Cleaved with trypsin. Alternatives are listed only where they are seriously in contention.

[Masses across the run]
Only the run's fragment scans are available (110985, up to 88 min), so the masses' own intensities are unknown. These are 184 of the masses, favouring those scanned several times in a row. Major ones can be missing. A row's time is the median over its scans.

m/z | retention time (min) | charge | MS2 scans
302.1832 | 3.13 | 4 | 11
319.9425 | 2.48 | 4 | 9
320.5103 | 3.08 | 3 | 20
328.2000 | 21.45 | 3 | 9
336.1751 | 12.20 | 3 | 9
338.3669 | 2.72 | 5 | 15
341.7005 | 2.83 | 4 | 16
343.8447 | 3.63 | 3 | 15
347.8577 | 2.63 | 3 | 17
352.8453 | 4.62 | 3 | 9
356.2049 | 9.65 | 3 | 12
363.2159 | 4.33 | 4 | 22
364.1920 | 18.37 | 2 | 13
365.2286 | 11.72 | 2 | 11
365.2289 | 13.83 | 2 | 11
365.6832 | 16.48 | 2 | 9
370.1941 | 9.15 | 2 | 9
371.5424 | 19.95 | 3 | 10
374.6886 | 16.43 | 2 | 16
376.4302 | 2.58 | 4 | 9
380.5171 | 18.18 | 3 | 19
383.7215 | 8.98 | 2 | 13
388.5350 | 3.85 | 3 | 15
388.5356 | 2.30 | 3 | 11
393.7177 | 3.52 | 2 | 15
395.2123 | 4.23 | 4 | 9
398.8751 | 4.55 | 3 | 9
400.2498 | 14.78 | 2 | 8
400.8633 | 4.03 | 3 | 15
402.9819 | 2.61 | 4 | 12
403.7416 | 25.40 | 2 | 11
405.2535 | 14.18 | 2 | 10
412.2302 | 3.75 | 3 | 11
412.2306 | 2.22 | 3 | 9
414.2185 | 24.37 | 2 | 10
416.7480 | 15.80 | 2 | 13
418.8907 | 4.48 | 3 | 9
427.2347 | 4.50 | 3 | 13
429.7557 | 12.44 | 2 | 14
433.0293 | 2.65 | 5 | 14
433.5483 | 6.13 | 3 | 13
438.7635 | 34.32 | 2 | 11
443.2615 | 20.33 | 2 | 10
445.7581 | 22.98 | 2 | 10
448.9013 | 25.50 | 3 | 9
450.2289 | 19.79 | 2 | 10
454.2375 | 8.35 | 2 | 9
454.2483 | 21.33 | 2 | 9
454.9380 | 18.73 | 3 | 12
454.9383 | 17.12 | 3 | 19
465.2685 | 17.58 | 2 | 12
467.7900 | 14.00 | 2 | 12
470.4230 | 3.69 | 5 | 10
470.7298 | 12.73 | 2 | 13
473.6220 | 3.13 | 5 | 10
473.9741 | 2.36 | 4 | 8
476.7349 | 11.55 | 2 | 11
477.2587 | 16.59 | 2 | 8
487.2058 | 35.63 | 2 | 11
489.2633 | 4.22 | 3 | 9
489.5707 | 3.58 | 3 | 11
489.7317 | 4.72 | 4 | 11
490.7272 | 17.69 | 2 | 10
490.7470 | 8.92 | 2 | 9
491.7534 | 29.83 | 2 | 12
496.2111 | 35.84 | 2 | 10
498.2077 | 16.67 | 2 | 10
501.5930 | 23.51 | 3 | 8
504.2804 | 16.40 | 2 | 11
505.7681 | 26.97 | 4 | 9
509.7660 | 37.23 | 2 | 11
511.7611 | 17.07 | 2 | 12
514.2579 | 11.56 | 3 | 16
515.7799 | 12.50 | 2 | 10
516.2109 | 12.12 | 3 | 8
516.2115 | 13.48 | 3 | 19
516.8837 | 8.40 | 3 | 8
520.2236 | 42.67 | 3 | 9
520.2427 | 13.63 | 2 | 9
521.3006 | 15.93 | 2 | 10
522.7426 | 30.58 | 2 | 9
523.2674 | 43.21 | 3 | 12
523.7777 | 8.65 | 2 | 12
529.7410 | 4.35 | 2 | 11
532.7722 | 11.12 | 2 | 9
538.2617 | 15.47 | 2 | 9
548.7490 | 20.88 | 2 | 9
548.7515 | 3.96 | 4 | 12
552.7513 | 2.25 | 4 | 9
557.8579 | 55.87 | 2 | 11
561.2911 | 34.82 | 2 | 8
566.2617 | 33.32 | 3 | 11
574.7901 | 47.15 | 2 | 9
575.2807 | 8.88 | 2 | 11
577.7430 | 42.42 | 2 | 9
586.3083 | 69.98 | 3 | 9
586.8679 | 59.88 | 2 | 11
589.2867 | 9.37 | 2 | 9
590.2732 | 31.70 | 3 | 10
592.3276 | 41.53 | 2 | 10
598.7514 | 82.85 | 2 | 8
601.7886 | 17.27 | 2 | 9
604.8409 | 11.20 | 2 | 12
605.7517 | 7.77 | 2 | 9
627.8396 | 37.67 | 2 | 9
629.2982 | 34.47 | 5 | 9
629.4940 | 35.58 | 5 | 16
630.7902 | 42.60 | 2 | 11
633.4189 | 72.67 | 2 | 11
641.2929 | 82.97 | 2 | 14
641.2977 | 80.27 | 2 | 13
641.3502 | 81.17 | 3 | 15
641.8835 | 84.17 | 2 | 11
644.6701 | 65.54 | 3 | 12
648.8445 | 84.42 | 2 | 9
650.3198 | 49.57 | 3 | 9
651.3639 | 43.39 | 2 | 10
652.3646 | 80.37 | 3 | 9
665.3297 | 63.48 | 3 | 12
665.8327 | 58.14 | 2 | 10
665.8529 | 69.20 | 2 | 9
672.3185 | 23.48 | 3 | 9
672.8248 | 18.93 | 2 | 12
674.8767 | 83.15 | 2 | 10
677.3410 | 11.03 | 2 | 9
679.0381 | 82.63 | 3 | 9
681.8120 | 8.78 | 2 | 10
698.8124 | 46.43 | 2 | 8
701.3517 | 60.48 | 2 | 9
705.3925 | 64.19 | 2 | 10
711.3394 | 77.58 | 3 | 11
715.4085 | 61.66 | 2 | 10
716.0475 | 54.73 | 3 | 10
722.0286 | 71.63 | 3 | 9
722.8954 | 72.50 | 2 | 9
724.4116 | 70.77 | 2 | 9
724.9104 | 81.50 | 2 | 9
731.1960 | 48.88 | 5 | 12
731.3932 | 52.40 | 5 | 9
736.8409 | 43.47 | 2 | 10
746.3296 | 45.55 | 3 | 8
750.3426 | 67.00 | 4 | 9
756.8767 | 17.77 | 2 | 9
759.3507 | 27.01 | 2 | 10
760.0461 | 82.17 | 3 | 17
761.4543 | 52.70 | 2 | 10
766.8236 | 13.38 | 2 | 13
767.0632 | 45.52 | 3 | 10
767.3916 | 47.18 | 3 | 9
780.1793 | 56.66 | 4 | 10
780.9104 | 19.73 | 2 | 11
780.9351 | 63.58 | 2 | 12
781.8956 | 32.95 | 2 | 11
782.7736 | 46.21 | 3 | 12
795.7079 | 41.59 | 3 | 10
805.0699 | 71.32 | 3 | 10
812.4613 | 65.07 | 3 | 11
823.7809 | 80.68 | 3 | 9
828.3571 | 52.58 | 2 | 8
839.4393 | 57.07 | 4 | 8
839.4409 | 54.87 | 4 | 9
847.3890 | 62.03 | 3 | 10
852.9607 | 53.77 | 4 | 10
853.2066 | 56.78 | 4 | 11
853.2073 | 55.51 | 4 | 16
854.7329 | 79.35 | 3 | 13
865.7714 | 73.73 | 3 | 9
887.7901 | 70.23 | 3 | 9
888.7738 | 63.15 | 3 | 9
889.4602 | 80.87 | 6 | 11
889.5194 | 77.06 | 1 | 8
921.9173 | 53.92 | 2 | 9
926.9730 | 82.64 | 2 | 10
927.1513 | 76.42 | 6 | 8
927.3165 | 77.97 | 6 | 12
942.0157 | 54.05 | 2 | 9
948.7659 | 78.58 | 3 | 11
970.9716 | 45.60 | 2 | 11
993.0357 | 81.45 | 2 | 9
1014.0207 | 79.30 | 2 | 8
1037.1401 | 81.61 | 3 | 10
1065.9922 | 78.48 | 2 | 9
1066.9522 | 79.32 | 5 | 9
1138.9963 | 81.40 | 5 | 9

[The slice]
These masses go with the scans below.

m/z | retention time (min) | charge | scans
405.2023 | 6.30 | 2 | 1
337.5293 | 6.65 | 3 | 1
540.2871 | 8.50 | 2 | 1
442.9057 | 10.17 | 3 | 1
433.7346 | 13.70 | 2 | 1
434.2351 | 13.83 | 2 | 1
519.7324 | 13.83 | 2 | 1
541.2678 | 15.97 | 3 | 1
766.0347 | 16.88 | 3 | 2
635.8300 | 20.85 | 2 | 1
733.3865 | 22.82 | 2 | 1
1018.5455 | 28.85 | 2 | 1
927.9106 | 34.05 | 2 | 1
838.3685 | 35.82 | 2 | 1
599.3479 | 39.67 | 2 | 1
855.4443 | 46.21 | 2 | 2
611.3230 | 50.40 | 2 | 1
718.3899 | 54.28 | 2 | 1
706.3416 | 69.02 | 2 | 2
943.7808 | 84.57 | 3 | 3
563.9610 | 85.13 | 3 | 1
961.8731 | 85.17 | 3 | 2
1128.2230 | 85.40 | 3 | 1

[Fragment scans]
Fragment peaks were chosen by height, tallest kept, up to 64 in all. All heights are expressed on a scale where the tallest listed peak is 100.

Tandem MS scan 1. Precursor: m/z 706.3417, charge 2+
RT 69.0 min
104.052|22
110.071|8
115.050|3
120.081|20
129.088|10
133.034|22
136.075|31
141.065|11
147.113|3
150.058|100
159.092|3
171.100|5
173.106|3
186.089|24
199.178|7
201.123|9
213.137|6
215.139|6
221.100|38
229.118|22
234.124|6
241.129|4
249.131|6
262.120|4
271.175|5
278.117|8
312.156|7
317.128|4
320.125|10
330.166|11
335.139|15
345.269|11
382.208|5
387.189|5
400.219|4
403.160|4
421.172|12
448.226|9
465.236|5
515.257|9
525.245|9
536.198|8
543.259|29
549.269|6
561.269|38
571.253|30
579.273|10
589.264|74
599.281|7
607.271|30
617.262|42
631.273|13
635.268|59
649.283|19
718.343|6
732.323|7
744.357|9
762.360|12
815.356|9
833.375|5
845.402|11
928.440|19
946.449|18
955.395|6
Sequences that fit:
  IDTFGDLTTIGGAM: confident
Ion assignments: 104.052 -> Imm-M | 120.081 -> Imm-F | 150.058 -> y1 | 186.089 -> GGA internal | 201.123 -> a2 | 229.118 -> b2 | 278.117 -> y3 | 312.156 -> b3-H2O | 317.128 -> y4-H2O | 320.125 -> FGD internal | 330.166 -> b3 | 335.139 -> y4 | 387.189 -> GDLT internal | 421.172 -> DTFG internal | 448.226 -> y5 | 549.269 -> y6 | 631.273 -> b6-H2O | 649.283 -> b6 | 744.357 -> b7-H2O | 762.360 -> b7 | 845.402 -> b8-H2O | 946.449 -> b9-H2O

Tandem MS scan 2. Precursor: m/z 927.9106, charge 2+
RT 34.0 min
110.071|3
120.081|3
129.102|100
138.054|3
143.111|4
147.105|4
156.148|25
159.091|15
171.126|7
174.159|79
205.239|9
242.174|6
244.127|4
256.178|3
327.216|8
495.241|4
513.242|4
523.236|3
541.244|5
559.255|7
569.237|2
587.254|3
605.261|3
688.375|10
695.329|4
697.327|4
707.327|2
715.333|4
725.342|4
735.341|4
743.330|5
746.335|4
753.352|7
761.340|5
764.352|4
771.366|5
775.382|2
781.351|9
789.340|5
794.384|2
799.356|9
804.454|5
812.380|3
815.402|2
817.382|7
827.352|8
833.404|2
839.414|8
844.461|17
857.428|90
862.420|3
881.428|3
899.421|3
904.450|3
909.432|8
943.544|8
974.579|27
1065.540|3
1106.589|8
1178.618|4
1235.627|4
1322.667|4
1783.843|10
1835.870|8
Sequences that fit:
  DDDDASEYVGVGSIAAGGR as its M+1 isotope: probable
Ion assignments: 688.375 -> y8 | 812.380 -> y17++ | 844.461 -> y10 | 943.544 -> y11 | 1106.589 -> y12 | 1235.627 -> y13 | 1322.667 -> y14

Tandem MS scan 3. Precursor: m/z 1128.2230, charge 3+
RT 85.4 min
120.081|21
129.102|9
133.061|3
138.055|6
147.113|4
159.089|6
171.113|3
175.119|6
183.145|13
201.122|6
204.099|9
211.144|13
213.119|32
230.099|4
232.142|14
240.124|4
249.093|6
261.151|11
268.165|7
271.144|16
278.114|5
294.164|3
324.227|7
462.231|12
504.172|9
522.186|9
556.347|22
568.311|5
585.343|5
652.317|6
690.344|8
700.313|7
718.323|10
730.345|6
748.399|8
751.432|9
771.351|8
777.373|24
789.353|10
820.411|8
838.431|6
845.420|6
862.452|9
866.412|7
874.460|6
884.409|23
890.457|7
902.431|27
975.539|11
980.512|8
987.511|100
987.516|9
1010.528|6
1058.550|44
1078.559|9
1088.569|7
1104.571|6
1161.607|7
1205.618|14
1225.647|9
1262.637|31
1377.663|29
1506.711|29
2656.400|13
Sequences that fit:
  TM[Oxidation]DGTPVALPLLFNYNIEDGFAPISEVTEGR: confident
Ion assignments: 120.081 -> Imm-F | 171.113 -> VA internal | 175.119 -> y1 | 201.122 -> IS internal | 211.144 -> LP internal | 232.142 -> y2 | 249.093 -> b2 | 268.165 -> PVA internal | 278.114 -> NY internal | 324.227 -> LPL internal | 462.231 -> y4 | 504.172 -> b5-H2O | 522.186 -> b5 | 585.343 -> PLLFN internal | 690.344 -> y6 | 748.399 -> PLLFNY internal | 777.373 -> y7 | 789.353 -> b8 | 838.431 -> b9-CH4SO | 884.409 -> b9-H2O | 890.457 -> y8 | 902.431 -> b9 | 987.511 -> y9 | 1058.550 -> y10 | 1205.618 -> y11 | 1225.647 -> b12 | 1262.637 -> y12 | 1377.663 -> y13 | 1506.711 -> y14

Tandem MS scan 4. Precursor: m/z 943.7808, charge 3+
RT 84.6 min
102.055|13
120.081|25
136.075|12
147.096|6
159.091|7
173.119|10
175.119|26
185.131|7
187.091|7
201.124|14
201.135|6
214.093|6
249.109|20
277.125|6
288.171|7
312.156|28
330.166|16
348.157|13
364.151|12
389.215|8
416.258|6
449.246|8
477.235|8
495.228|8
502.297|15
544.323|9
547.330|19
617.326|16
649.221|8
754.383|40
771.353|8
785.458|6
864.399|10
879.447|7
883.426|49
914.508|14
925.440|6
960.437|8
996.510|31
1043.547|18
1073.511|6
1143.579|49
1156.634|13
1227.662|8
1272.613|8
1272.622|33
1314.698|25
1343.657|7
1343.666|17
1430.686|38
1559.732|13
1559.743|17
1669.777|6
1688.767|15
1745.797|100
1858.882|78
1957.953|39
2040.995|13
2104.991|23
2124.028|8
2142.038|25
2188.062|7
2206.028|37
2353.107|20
Sequences that fit:
  LSEFFTM[Oxidation]VLGEESAEFIEHDIVDR: confident
Ion assignments: 102.055 -> Imm-E | 120.081 -> Imm-F | 175.119 -> y1 | 201.124 -> b2 | 312.156 -> b3-H2O | 330.166 -> b3 | 348.157 -> TM[Oxidation]V internal | 364.151 -> SEF internal | 389.215 -> y3 | 477.235 -> b4 | 495.228 -> FTM[Oxidation]V internal | 502.297 -> y4 | 617.326 -> y5 | 754.383 -> y6 | 864.399 -> y15-H2O++ | 883.426 -> y7 | 996.510 -> y8 | 1143.579 -> y9 | 1272.622 -> y10 | 1343.657 -> y11 | 1430.686 -> y12 | 1559.732 -> y13 | 1688.767 -> y14 | 1745.797 -> y15 | 1858.882 -> y16 | 1957.953 -> y17 | 2040.995 -> y18-CH4SO | 2104.991 -> y18 | 2142.038 -> y19-CH4SO | 2206.028 -> y19 | 2353.107 -> y20

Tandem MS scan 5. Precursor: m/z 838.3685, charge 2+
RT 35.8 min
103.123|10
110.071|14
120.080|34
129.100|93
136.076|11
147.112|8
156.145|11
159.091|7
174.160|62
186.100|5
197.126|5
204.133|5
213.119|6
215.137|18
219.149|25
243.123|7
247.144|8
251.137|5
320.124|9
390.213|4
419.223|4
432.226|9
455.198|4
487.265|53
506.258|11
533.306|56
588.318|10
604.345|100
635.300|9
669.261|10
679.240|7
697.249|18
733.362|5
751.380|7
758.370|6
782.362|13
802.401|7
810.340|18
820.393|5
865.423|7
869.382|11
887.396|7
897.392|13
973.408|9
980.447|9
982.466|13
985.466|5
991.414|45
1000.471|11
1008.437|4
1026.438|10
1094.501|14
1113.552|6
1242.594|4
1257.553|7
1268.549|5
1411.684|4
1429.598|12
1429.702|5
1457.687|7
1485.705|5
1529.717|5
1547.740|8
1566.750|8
Sequences that fit:
  VFGDYNDNYTPGWK: probable
Ion assignments: 120.080 -> Imm-F | 129.100 -> y1-H2O | 136.076 -> Imm-Y | 147.112 -> y1 | 159.091 -> Imm-W | 219.149 -> a2 | 247.144 -> b2 | 320.124 -> FGD internal | 390.213 -> y3 | 487.265 -> y4 | 588.318 -> y5 | 733.362 -> y6-H2O | 751.380 -> y6 | 865.423 -> y7 | 980.447 -> y8 | 1094.501 -> y9 | 1257.553 -> y10 | 1429.598 -> y12
Another precursor seems to contribute: EIETYHNLLEGGQEDFESSGAGK, 3+, precursor 837.38. Ions: 204.133 -> y2 | 419.223 -> y5 | 506.258 -> y6 | 635.300 -> y7 | 887.396 -> b7 | 897.392 -> y9 | 1000.471 -> b8 | 1026.438 -> y10 | 1113.552 -> b9 | 1242.594 -> b10

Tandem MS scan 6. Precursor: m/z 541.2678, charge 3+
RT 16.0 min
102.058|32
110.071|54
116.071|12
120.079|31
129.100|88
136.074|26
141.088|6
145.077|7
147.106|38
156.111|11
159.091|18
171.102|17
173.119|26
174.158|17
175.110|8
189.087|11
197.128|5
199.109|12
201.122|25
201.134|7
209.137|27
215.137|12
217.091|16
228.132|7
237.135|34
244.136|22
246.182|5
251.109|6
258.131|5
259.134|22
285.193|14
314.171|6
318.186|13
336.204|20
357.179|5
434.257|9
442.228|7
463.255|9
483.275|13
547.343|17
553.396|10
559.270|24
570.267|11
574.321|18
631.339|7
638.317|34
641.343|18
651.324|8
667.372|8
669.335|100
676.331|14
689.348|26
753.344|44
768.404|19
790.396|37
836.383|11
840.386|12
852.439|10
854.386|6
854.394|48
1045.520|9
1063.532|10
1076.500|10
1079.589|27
Sequences that fit:
  HVVFGEVTDGM[Oxidation]STVK: confident
Ion assignments: 110.071 -> Imm-H | 120.079 -> Imm-F | 209.137 -> a2 | 237.135 -> b2 | 246.182 -> y2 | 336.204 -> b3 | 434.257 -> y4 | 483.275 -> b4 | 570.267 -> y11++ | 574.321 -> y6-CH4SO | 638.317 -> y6 | 641.343 -> a6 | 651.324 -> b6-H2O | 669.335 -> b6 | 689.348 -> y7-CH4SO | 753.344 -> y7 | 768.404 -> b7 | 790.396 -> y8-CH4SO | 836.383 -> y8-H2O | 854.394 -> y8

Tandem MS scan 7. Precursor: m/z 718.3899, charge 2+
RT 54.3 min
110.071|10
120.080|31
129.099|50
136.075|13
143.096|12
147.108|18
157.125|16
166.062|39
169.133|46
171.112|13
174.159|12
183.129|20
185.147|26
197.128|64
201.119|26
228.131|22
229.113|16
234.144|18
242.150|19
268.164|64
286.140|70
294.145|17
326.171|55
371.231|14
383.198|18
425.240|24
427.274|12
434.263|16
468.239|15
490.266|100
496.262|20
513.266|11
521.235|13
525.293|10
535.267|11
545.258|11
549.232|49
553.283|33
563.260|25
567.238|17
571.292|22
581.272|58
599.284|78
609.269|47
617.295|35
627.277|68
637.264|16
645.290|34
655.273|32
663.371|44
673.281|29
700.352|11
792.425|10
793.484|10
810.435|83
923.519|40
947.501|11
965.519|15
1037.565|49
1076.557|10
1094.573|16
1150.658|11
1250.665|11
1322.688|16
Sequences that fit:
  LGDLNLFTQSLSK: confident
Ion assignments: 120.080 -> Imm-F | 171.112 -> b2 | 234.144 -> y2 | 286.140 -> b3 | 434.263 -> y4 | 490.266 -> LFTQ internal | 513.266 -> b5 | 663.371 -> y6 | 792.425 -> y7-H2O | 810.435 -> y7 | 923.519 -> y8 | 1037.565 -> y9 | 1150.658 -> y10 | 1322.688 -> y12

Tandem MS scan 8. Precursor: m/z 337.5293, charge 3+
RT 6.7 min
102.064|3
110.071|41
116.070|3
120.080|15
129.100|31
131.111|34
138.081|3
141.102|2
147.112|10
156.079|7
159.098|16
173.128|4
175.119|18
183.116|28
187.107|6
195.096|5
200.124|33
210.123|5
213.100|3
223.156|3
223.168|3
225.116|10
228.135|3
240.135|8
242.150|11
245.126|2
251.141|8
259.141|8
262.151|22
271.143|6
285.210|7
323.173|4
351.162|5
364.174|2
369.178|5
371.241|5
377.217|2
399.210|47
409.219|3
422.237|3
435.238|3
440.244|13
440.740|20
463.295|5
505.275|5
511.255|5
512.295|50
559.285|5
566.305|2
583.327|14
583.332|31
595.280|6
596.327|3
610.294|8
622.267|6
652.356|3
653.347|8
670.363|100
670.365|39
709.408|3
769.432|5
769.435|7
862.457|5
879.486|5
Sequences that fit:
  LQVSALHSR: confident
Ion assignments: 110.071 -> Imm-H | 175.119 -> y1 | 187.107 -> VS internal | 228.135 -> QV internal | 242.150 -> b2 | 245.126 -> y2-NH3 | 262.151 -> y2 | 399.210 -> y3 | 409.219 -> SALH internal | 440.244 -> y8-H2O++ | 440.740 -> y8-NH3++ | 512.295 -> y4 | 566.305 -> y5-NH3 | 583.332 -> y5 | 652.356 -> y6-H2O | 670.363 -> y6 | 769.432 -> y7 | 879.486 -> y8-H2O

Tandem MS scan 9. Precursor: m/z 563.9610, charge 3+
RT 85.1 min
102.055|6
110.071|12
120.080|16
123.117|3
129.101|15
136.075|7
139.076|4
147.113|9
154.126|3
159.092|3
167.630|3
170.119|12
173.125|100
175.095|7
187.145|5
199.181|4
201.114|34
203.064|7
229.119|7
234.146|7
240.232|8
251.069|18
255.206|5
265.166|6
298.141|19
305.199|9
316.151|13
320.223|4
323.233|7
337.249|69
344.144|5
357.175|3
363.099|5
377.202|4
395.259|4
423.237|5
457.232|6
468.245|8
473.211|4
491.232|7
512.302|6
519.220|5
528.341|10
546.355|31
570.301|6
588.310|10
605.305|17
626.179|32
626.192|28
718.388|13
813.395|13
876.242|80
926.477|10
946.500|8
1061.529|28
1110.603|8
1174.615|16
Sequences that fit:
  SLDSLLDDLLHYASK: confident
Ion assignments: 110.071 -> Imm-H | 129.101 -> y1-H2O | 136.075 -> Imm-Y | 147.113 -> y1 | 234.146 -> y2 | 298.141 -> b3-H2O | 316.151 -> b3 | 344.144 -> LDD internal | 457.232 -> LLDD internal | 468.245 -> y4 | 605.305 -> y5 | 718.388 -> y6 | 946.500 -> y8 | 1061.529 -> y9 | 1174.615 -> y10

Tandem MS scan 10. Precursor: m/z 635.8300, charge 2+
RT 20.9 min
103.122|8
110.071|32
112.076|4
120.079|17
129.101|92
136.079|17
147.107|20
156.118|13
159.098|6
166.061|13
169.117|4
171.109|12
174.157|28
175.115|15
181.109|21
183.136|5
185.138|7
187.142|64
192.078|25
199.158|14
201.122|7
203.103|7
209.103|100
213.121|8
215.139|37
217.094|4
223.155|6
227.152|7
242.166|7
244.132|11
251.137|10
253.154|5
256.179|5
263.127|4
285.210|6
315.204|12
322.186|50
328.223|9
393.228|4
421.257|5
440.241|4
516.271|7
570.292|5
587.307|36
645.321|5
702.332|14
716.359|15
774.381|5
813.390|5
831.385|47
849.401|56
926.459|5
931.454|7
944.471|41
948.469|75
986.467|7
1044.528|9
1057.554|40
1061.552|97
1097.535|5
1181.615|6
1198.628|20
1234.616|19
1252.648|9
Sequences that fit:
  AHLVFDFHQR as its M+1 isotope: confident
Ion assignments: 110.071 -> Imm-H | 120.079 -> Imm-F | 181.109 -> a2 | 209.103 -> b2 | 322.186 -> b3 | 421.257 -> b4 | 440.241 -> y3 | 587.307 -> y4 | 702.332 -> y5 | 831.385 -> y6-H2O | 849.401 -> y6 | 948.469 -> y7 | 1044.528 -> y8-NH3 | 1061.552 -> y8

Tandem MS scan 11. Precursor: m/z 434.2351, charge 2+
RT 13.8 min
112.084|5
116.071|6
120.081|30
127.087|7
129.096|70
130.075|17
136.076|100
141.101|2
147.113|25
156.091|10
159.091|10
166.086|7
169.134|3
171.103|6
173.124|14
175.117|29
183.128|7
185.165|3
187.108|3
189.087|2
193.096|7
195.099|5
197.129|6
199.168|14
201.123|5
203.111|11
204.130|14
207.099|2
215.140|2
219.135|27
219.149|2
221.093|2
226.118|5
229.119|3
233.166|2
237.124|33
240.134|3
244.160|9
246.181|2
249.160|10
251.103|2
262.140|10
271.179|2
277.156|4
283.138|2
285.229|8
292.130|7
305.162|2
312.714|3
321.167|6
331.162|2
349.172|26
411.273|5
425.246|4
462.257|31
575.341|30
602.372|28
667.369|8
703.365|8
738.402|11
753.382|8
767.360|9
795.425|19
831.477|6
Sequences that fit:
  AGYLLSDK as its M+1 isotope: confident
Ion assignments: 136.076 -> Imm-Y | 147.113 -> y1 | 262.140 -> y2 | 292.130 -> b3 | 331.162 -> y3-H2O | 349.172 -> y3 | 462.257 -> y4 | 575.341 -> y5 | 738.402 -> y6 | 795.425 -> y7

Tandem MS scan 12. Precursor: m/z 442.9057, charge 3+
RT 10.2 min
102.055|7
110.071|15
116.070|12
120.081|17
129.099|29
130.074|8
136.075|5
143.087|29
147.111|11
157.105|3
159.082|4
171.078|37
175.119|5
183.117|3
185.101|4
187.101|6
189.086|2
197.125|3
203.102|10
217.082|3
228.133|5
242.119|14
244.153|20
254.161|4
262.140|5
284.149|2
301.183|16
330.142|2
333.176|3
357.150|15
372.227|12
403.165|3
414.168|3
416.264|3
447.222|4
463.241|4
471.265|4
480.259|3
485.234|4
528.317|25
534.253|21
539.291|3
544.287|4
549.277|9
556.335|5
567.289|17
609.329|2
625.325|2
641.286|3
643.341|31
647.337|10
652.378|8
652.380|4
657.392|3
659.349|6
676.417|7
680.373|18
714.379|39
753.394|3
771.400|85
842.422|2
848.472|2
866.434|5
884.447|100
Sequences that fit:
  PRPESLLSNADK: probable
Ion assignments: 102.055 -> Imm-E | 147.111 -> y1 | 254.161 -> b2 | 262.140 -> y2 | 284.149 -> b5++ | 333.176 -> y3 | 447.222 -> y4 | 480.259 -> b4 | 534.253 -> y5 | 539.291 -> a5 | 549.277 -> b5-H2O | 567.289 -> b5 | 647.337 -> y6 | 652.378 -> a6 | 680.373 -> b6

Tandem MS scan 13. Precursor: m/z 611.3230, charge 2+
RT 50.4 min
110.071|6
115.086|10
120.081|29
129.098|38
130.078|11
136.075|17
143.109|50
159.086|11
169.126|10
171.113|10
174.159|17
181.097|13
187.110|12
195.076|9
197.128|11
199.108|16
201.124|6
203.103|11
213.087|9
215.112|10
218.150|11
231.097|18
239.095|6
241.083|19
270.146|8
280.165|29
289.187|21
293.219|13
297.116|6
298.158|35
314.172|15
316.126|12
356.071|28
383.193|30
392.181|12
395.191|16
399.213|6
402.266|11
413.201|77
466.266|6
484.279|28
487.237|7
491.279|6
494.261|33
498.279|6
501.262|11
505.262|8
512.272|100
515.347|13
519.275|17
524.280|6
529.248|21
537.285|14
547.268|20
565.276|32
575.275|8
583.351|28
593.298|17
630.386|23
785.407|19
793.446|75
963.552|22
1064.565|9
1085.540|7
Sequences that fit:
  EEGIYDLLAAK: confident
Ion assignments: 136.075 -> Imm-Y | 201.124 -> y2-NH3 | 218.150 -> y2 | 231.097 -> a2 | 241.083 -> b2-H2O | 289.187 -> y3 | 402.266 -> y4 | 630.386 -> y6 | 793.446 -> y7 | 963.552 -> y9

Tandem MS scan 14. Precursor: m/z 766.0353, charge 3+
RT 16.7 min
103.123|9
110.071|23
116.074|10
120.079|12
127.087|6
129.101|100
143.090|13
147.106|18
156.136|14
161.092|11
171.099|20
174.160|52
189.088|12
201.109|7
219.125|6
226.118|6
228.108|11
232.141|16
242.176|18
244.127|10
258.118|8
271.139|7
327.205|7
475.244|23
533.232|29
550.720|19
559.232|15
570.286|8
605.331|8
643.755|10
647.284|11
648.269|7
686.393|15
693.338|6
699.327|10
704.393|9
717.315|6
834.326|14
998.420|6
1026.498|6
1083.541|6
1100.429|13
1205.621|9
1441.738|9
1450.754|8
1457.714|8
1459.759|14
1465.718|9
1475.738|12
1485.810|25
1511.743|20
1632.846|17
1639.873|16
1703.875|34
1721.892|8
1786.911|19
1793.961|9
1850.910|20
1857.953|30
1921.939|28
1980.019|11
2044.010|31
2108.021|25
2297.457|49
Sequences that fit:
  STGEAM[Oxidation]AM[Oxidation]GERPSAALVSAAASAK: probable
Ion assignments: 129.101 -> y1-H2O | 161.092 -> a2 | 189.088 -> b2 | 605.331 -> y7 | 686.393 -> y8-H2O | 704.393 -> y8 | 1485.810 -> y16 | 1632.846 -> y17 | 1703.875 -> y18 | 1786.911 -> y19-CH4SO | 1850.910 -> y19 | 1857.953 -> y20-CH4SO | 1921.939 -> y20 | 2044.010 -> y22-CH4SO | 2108.021 -> y22

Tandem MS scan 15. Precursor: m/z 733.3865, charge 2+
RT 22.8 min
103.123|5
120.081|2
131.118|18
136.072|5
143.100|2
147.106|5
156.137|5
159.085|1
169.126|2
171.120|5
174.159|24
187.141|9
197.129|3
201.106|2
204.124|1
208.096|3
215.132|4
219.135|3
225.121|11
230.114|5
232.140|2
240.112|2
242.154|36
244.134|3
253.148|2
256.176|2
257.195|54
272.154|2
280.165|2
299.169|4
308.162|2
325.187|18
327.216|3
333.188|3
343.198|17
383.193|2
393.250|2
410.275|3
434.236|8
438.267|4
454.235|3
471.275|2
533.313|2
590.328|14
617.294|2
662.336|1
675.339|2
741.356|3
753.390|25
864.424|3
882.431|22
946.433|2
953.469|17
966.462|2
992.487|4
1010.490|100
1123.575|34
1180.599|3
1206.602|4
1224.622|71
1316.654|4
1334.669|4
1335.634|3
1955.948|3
Sequences that fit:
  LQTIGAEYGVTTGR: confident
Ion assignments: 225.121 -> b2-NH3 | 230.114 -> QT internal | 232.140 -> y2 | 325.187 -> b3-H2O | 333.188 -> y3 | 343.198 -> b3 | 434.236 -> y4 | 438.267 -> b4-H2O | 590.328 -> y6 | 753.390 -> y7 | 864.424 -> y8-H2O | 882.431 -> y8 | 953.469 -> y9 | 992.487 -> y10-H2O | 1010.490 -> y10 | 1123.575 -> y11 | 1206.602 -> y12-H2O | 1224.622 -> y12 | 1334.669 -> y13-H2O

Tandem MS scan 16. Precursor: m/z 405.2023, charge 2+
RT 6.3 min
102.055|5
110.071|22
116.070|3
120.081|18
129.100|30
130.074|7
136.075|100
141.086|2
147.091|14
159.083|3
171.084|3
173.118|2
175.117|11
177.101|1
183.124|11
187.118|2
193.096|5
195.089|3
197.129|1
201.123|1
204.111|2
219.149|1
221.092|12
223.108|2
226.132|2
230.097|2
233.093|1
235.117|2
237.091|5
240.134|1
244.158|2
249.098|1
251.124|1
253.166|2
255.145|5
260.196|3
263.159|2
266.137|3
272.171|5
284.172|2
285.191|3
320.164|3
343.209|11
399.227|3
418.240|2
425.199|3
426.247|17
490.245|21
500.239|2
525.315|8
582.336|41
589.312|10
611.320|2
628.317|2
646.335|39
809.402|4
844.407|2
Sequences that fit:
  YGVAM[Oxidation]PR: confident
Ion assignments: 136.075 -> Imm-Y | 175.117 -> y1 | 193.096 -> a2 | 221.092 -> b2 | 255.145 -> y2-NH3 | 272.171 -> y2 | 320.164 -> b3 | 426.247 -> y4-CH4SO | 490.245 -> y4 | 525.315 -> y5-CH4SO | 582.336 -> y6-CH4SO | 589.312 -> y5 | 646.335 -> y6 | 809.402 -> prec

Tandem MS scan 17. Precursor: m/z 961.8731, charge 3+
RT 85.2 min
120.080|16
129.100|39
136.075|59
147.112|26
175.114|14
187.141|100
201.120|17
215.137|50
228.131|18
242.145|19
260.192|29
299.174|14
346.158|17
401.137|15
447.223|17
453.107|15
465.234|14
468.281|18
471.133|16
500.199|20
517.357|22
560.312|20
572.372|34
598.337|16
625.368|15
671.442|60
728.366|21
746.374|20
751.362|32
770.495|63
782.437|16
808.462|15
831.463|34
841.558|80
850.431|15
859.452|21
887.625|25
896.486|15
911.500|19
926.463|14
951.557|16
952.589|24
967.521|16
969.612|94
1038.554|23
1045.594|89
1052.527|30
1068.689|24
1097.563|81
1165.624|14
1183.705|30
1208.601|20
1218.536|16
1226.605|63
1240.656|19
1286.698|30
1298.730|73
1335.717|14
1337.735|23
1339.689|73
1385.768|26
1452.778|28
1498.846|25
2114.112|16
Sequences that fit:
  TIYSLKPELPSGVSIDDVQAVVQAIIK: confident
Ion assignments: 136.075 -> Imm-Y | 147.112 -> y1 | 187.141 -> y3++ | 215.137 -> b2 | 260.192 -> y2 | 447.223 -> b4-H2O | 465.234 -> b4 | 468.281 -> LKPE internal | 560.312 -> b5-H2O | 572.372 -> y5 | 671.442 -> y6 | 841.558 -> y8 | 911.500 -> y18-NH3++ | 952.589 -> y9-NH3 | 969.612 -> y9 | 1045.594 -> b9 | 1068.689 -> y10 | 1183.705 -> y11 | 1286.698 -> b12 | 1298.730 -> y12 | 1385.768 -> b13 | 1498.846 -> y14 | 2114.112 -> b20

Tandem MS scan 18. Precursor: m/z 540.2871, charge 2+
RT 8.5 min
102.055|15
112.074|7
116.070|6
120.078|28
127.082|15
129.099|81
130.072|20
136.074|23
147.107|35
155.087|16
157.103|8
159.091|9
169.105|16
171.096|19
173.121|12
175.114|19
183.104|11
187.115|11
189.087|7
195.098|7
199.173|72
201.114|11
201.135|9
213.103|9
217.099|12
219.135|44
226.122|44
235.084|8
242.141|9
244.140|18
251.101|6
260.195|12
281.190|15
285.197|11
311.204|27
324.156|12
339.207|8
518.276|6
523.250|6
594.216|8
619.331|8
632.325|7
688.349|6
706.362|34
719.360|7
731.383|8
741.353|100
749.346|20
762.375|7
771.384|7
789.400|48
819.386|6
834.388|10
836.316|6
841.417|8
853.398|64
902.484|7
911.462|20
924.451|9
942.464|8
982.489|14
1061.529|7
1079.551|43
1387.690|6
Sequences that fit:
  LIM[Oxidation]STEEIK: likely
  LLM[Oxidation]STEEIK: unlikely
Ion assignments (top candidate): 102.055 -> Imm-E | 260.195 -> y2 | 518.276 -> y4 | 619.331 -> y5 | 688.349 -> y6-H2O | 706.362 -> y6 | 789.400 -> y7-CH4SO | 853.398 -> y7 | 902.484 -> y8-CH4SO

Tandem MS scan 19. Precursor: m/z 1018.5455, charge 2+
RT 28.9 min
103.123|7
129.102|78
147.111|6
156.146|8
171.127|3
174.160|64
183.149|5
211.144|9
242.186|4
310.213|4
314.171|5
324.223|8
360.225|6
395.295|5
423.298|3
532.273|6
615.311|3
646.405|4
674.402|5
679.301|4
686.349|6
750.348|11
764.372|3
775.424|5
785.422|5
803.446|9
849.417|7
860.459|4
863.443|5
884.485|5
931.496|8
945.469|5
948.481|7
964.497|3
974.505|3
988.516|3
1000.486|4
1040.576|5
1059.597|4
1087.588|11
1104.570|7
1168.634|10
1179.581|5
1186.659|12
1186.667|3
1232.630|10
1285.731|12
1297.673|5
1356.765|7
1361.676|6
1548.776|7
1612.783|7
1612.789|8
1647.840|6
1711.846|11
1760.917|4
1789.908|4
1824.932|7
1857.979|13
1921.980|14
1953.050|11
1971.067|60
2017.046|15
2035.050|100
Sequences that fit:
  LPLVGGHEGAGVVVAM[Oxidation]GDNVK as its M+1 isotope: probable
Ion assignments: 129.102 -> y1-H2O | 147.111 -> y1 | 183.149 -> a2 | 211.144 -> b2 | 310.213 -> PLV internal | 324.223 -> b3 | 360.225 -> y3 | 423.298 -> b4 | 532.273 -> y5 | 615.311 -> y6-CH4SO | 646.405 -> a7 | 674.402 -> b7 | 679.301 -> y6 | 686.349 -> y7-CH4SO | 750.348 -> y7 | 785.422 -> b8-H2O | 803.446 -> b8 | 849.417 -> y8 | 860.459 -> b9 | 884.485 -> y9-CH4SO | 931.496 -> b10 | 948.481 -> y9 | 988.516 -> b11 | 1040.576 -> y11-CH4SO | 1059.597 -> a12 | 1087.588 -> b12 | 1104.570 -> y11 | 1168.634 -> b13-H2O | 1186.659 -> b13 | 1232.630 -> y13 | 1285.731 -> b14 | 1297.673 -> y14-CH4SO | 1356.765 -> b15 | 1361.676 -> y14 | 1548.776 -> y17-CH4SO | 1612.783 -> y17 | 1647.840 -> y18-CH4SO | 1711.846 -> y18 | 1789.908 -> b19 | 1824.932 -> y19 | 1857.979 -> y20-CH4SO | 1921.980 -> y20

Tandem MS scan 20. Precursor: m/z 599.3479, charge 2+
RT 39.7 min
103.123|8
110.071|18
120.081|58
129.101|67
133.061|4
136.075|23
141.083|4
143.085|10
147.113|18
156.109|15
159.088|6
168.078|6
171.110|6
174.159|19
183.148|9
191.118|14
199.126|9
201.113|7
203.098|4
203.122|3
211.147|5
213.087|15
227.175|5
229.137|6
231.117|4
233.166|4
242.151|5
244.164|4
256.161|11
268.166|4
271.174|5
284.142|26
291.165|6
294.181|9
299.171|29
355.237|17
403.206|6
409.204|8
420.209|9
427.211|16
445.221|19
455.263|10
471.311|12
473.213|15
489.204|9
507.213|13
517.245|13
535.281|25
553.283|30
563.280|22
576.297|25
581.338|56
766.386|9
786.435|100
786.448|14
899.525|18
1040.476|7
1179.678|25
Sequences that fit:
  QGLLPIGVEGSK: likely
  QGLLPLGVEGSK: unlikely
Ion assignments (top candidate): 129.101 -> y1-H2O | 147.113 -> y1 | 168.078 -> b2-H2O | 268.166 -> PIG internal | 271.174 -> a3 | 291.165 -> y3 | 299.171 -> b3 | 420.209 -> y4 | 576.297 -> y6 | 786.435 -> y8 | 899.525 -> y9

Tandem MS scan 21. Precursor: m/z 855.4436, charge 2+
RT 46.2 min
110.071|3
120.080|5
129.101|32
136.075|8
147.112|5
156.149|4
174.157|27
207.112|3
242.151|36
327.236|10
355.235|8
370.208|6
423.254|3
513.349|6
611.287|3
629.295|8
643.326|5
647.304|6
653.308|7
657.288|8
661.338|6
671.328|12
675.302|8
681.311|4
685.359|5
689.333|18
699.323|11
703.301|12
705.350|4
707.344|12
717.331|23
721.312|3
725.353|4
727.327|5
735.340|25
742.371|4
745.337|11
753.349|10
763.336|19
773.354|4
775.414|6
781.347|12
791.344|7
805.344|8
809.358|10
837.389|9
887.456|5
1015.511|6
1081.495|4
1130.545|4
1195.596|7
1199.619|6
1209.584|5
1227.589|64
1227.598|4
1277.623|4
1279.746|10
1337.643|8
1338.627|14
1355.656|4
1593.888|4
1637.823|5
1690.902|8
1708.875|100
Sequences that fit:
  AGLIQPDQTTFDYIK: confident
Ion assignments: 120.080 -> Imm-F | 129.101 -> y1-H2O | 136.075 -> Imm-Y | 147.112 -> y1 | 242.151 -> b3 | 355.235 -> b4 | 685.359 -> y5 | 887.456 -> y7 | 1015.511 -> y8 | 1130.545 -> y9 | 1209.584 -> y10-H2O | 1227.589 -> y10 | 1337.643 -> y11-H2O | 1338.627 -> y11-NH3 | 1355.656 -> y11

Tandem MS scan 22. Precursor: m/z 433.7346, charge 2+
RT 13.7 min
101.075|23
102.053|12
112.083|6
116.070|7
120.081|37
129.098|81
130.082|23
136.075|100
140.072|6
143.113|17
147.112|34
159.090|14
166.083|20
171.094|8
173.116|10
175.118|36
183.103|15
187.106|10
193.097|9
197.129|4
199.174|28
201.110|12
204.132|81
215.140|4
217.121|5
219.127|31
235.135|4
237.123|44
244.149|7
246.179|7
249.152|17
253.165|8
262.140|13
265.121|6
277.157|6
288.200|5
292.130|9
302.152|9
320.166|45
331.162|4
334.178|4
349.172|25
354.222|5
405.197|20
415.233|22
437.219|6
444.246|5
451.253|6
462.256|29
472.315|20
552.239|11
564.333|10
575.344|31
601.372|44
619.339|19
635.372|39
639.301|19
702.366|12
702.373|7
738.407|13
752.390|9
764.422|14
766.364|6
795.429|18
Sequences that fit:
  AGYLLSDK: confident
Ion assignments: 136.075 -> Imm-Y | 147.112 -> y1 | 262.140 -> y2 | 292.130 -> b3 | 331.162 -> y3-H2O | 334.178 -> GYL internal | 349.172 -> y3 | 444.246 -> y4-H2O | 462.256 -> y4 | 575.344 -> y5 | 738.407 -> y6 | 795.429 -> y7

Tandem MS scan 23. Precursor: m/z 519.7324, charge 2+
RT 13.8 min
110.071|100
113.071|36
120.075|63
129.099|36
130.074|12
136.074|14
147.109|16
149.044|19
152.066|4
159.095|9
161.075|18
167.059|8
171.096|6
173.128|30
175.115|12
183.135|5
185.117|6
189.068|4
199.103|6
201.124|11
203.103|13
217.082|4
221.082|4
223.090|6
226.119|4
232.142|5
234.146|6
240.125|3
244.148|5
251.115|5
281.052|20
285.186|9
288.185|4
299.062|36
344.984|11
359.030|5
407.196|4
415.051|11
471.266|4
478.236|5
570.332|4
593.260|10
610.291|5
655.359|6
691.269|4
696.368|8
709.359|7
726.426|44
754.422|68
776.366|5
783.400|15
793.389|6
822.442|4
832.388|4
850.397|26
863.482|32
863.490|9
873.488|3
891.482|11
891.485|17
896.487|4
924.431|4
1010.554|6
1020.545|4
Sequences that fit:
  GMGSLDAMEK: probable
Ion assignments: 161.075 -> a2 | 189.068 -> b2 | 407.196 -> y3 | 478.236 -> y4 | 593.260 -> y5 | 793.389 -> y7 | 832.388 -> y8-H2O | 850.397 -> y8

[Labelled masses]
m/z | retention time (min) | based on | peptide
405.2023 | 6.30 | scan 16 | YGVAM[Oxidation]PR
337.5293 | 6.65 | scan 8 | LQVSALHSR
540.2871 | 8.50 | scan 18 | LIM[Oxidation]STEEIK (I or L uncertain)
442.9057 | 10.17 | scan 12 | PRPESLLSNADK
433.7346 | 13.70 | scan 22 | AGYLLSDK
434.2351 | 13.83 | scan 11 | AGYLLSDK as its M+1 isotope
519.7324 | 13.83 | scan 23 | GMGSLDAMEK
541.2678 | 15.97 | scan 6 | HVVFGEVTDGM[Oxidation]STVK
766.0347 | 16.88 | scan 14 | STGEAM[Oxidation]AM[Oxidation]GERPSAALVSAAASAK
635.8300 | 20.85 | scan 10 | AHLVFDFHQR as its M+1 isotope
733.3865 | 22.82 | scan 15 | LQTIGAEYGVTTGR
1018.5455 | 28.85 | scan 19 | LPLVGGHEGAGVVVAM[Oxidation]GDNVK as its M+1 isotope
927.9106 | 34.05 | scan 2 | DDDDASEYVGVGSIAAGGR as its M+1 isotope
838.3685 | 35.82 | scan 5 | VFGDYNDNYTPGWK
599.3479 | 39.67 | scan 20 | QGLLPIGVEGSK (I or L uncertain)
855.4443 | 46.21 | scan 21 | AGLIQPDQTTFDYIK
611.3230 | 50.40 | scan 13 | EEGIYDLLAAK
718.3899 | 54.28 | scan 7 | LGDLNLFTQSLSK
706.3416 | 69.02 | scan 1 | IDTFGDLTTIGGAM
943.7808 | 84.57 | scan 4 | LSEFFTM[Oxidation]VLGEESAEFIEHDIVDR
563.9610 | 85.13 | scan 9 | SLDSLLDDLLHYASK
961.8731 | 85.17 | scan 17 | TIYSLKPELPSGVSIDDVQAVVQAIIK
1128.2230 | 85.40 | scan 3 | TM[Oxidation]DGTPVALPLLFNYNIEDGFAPISEVTEGR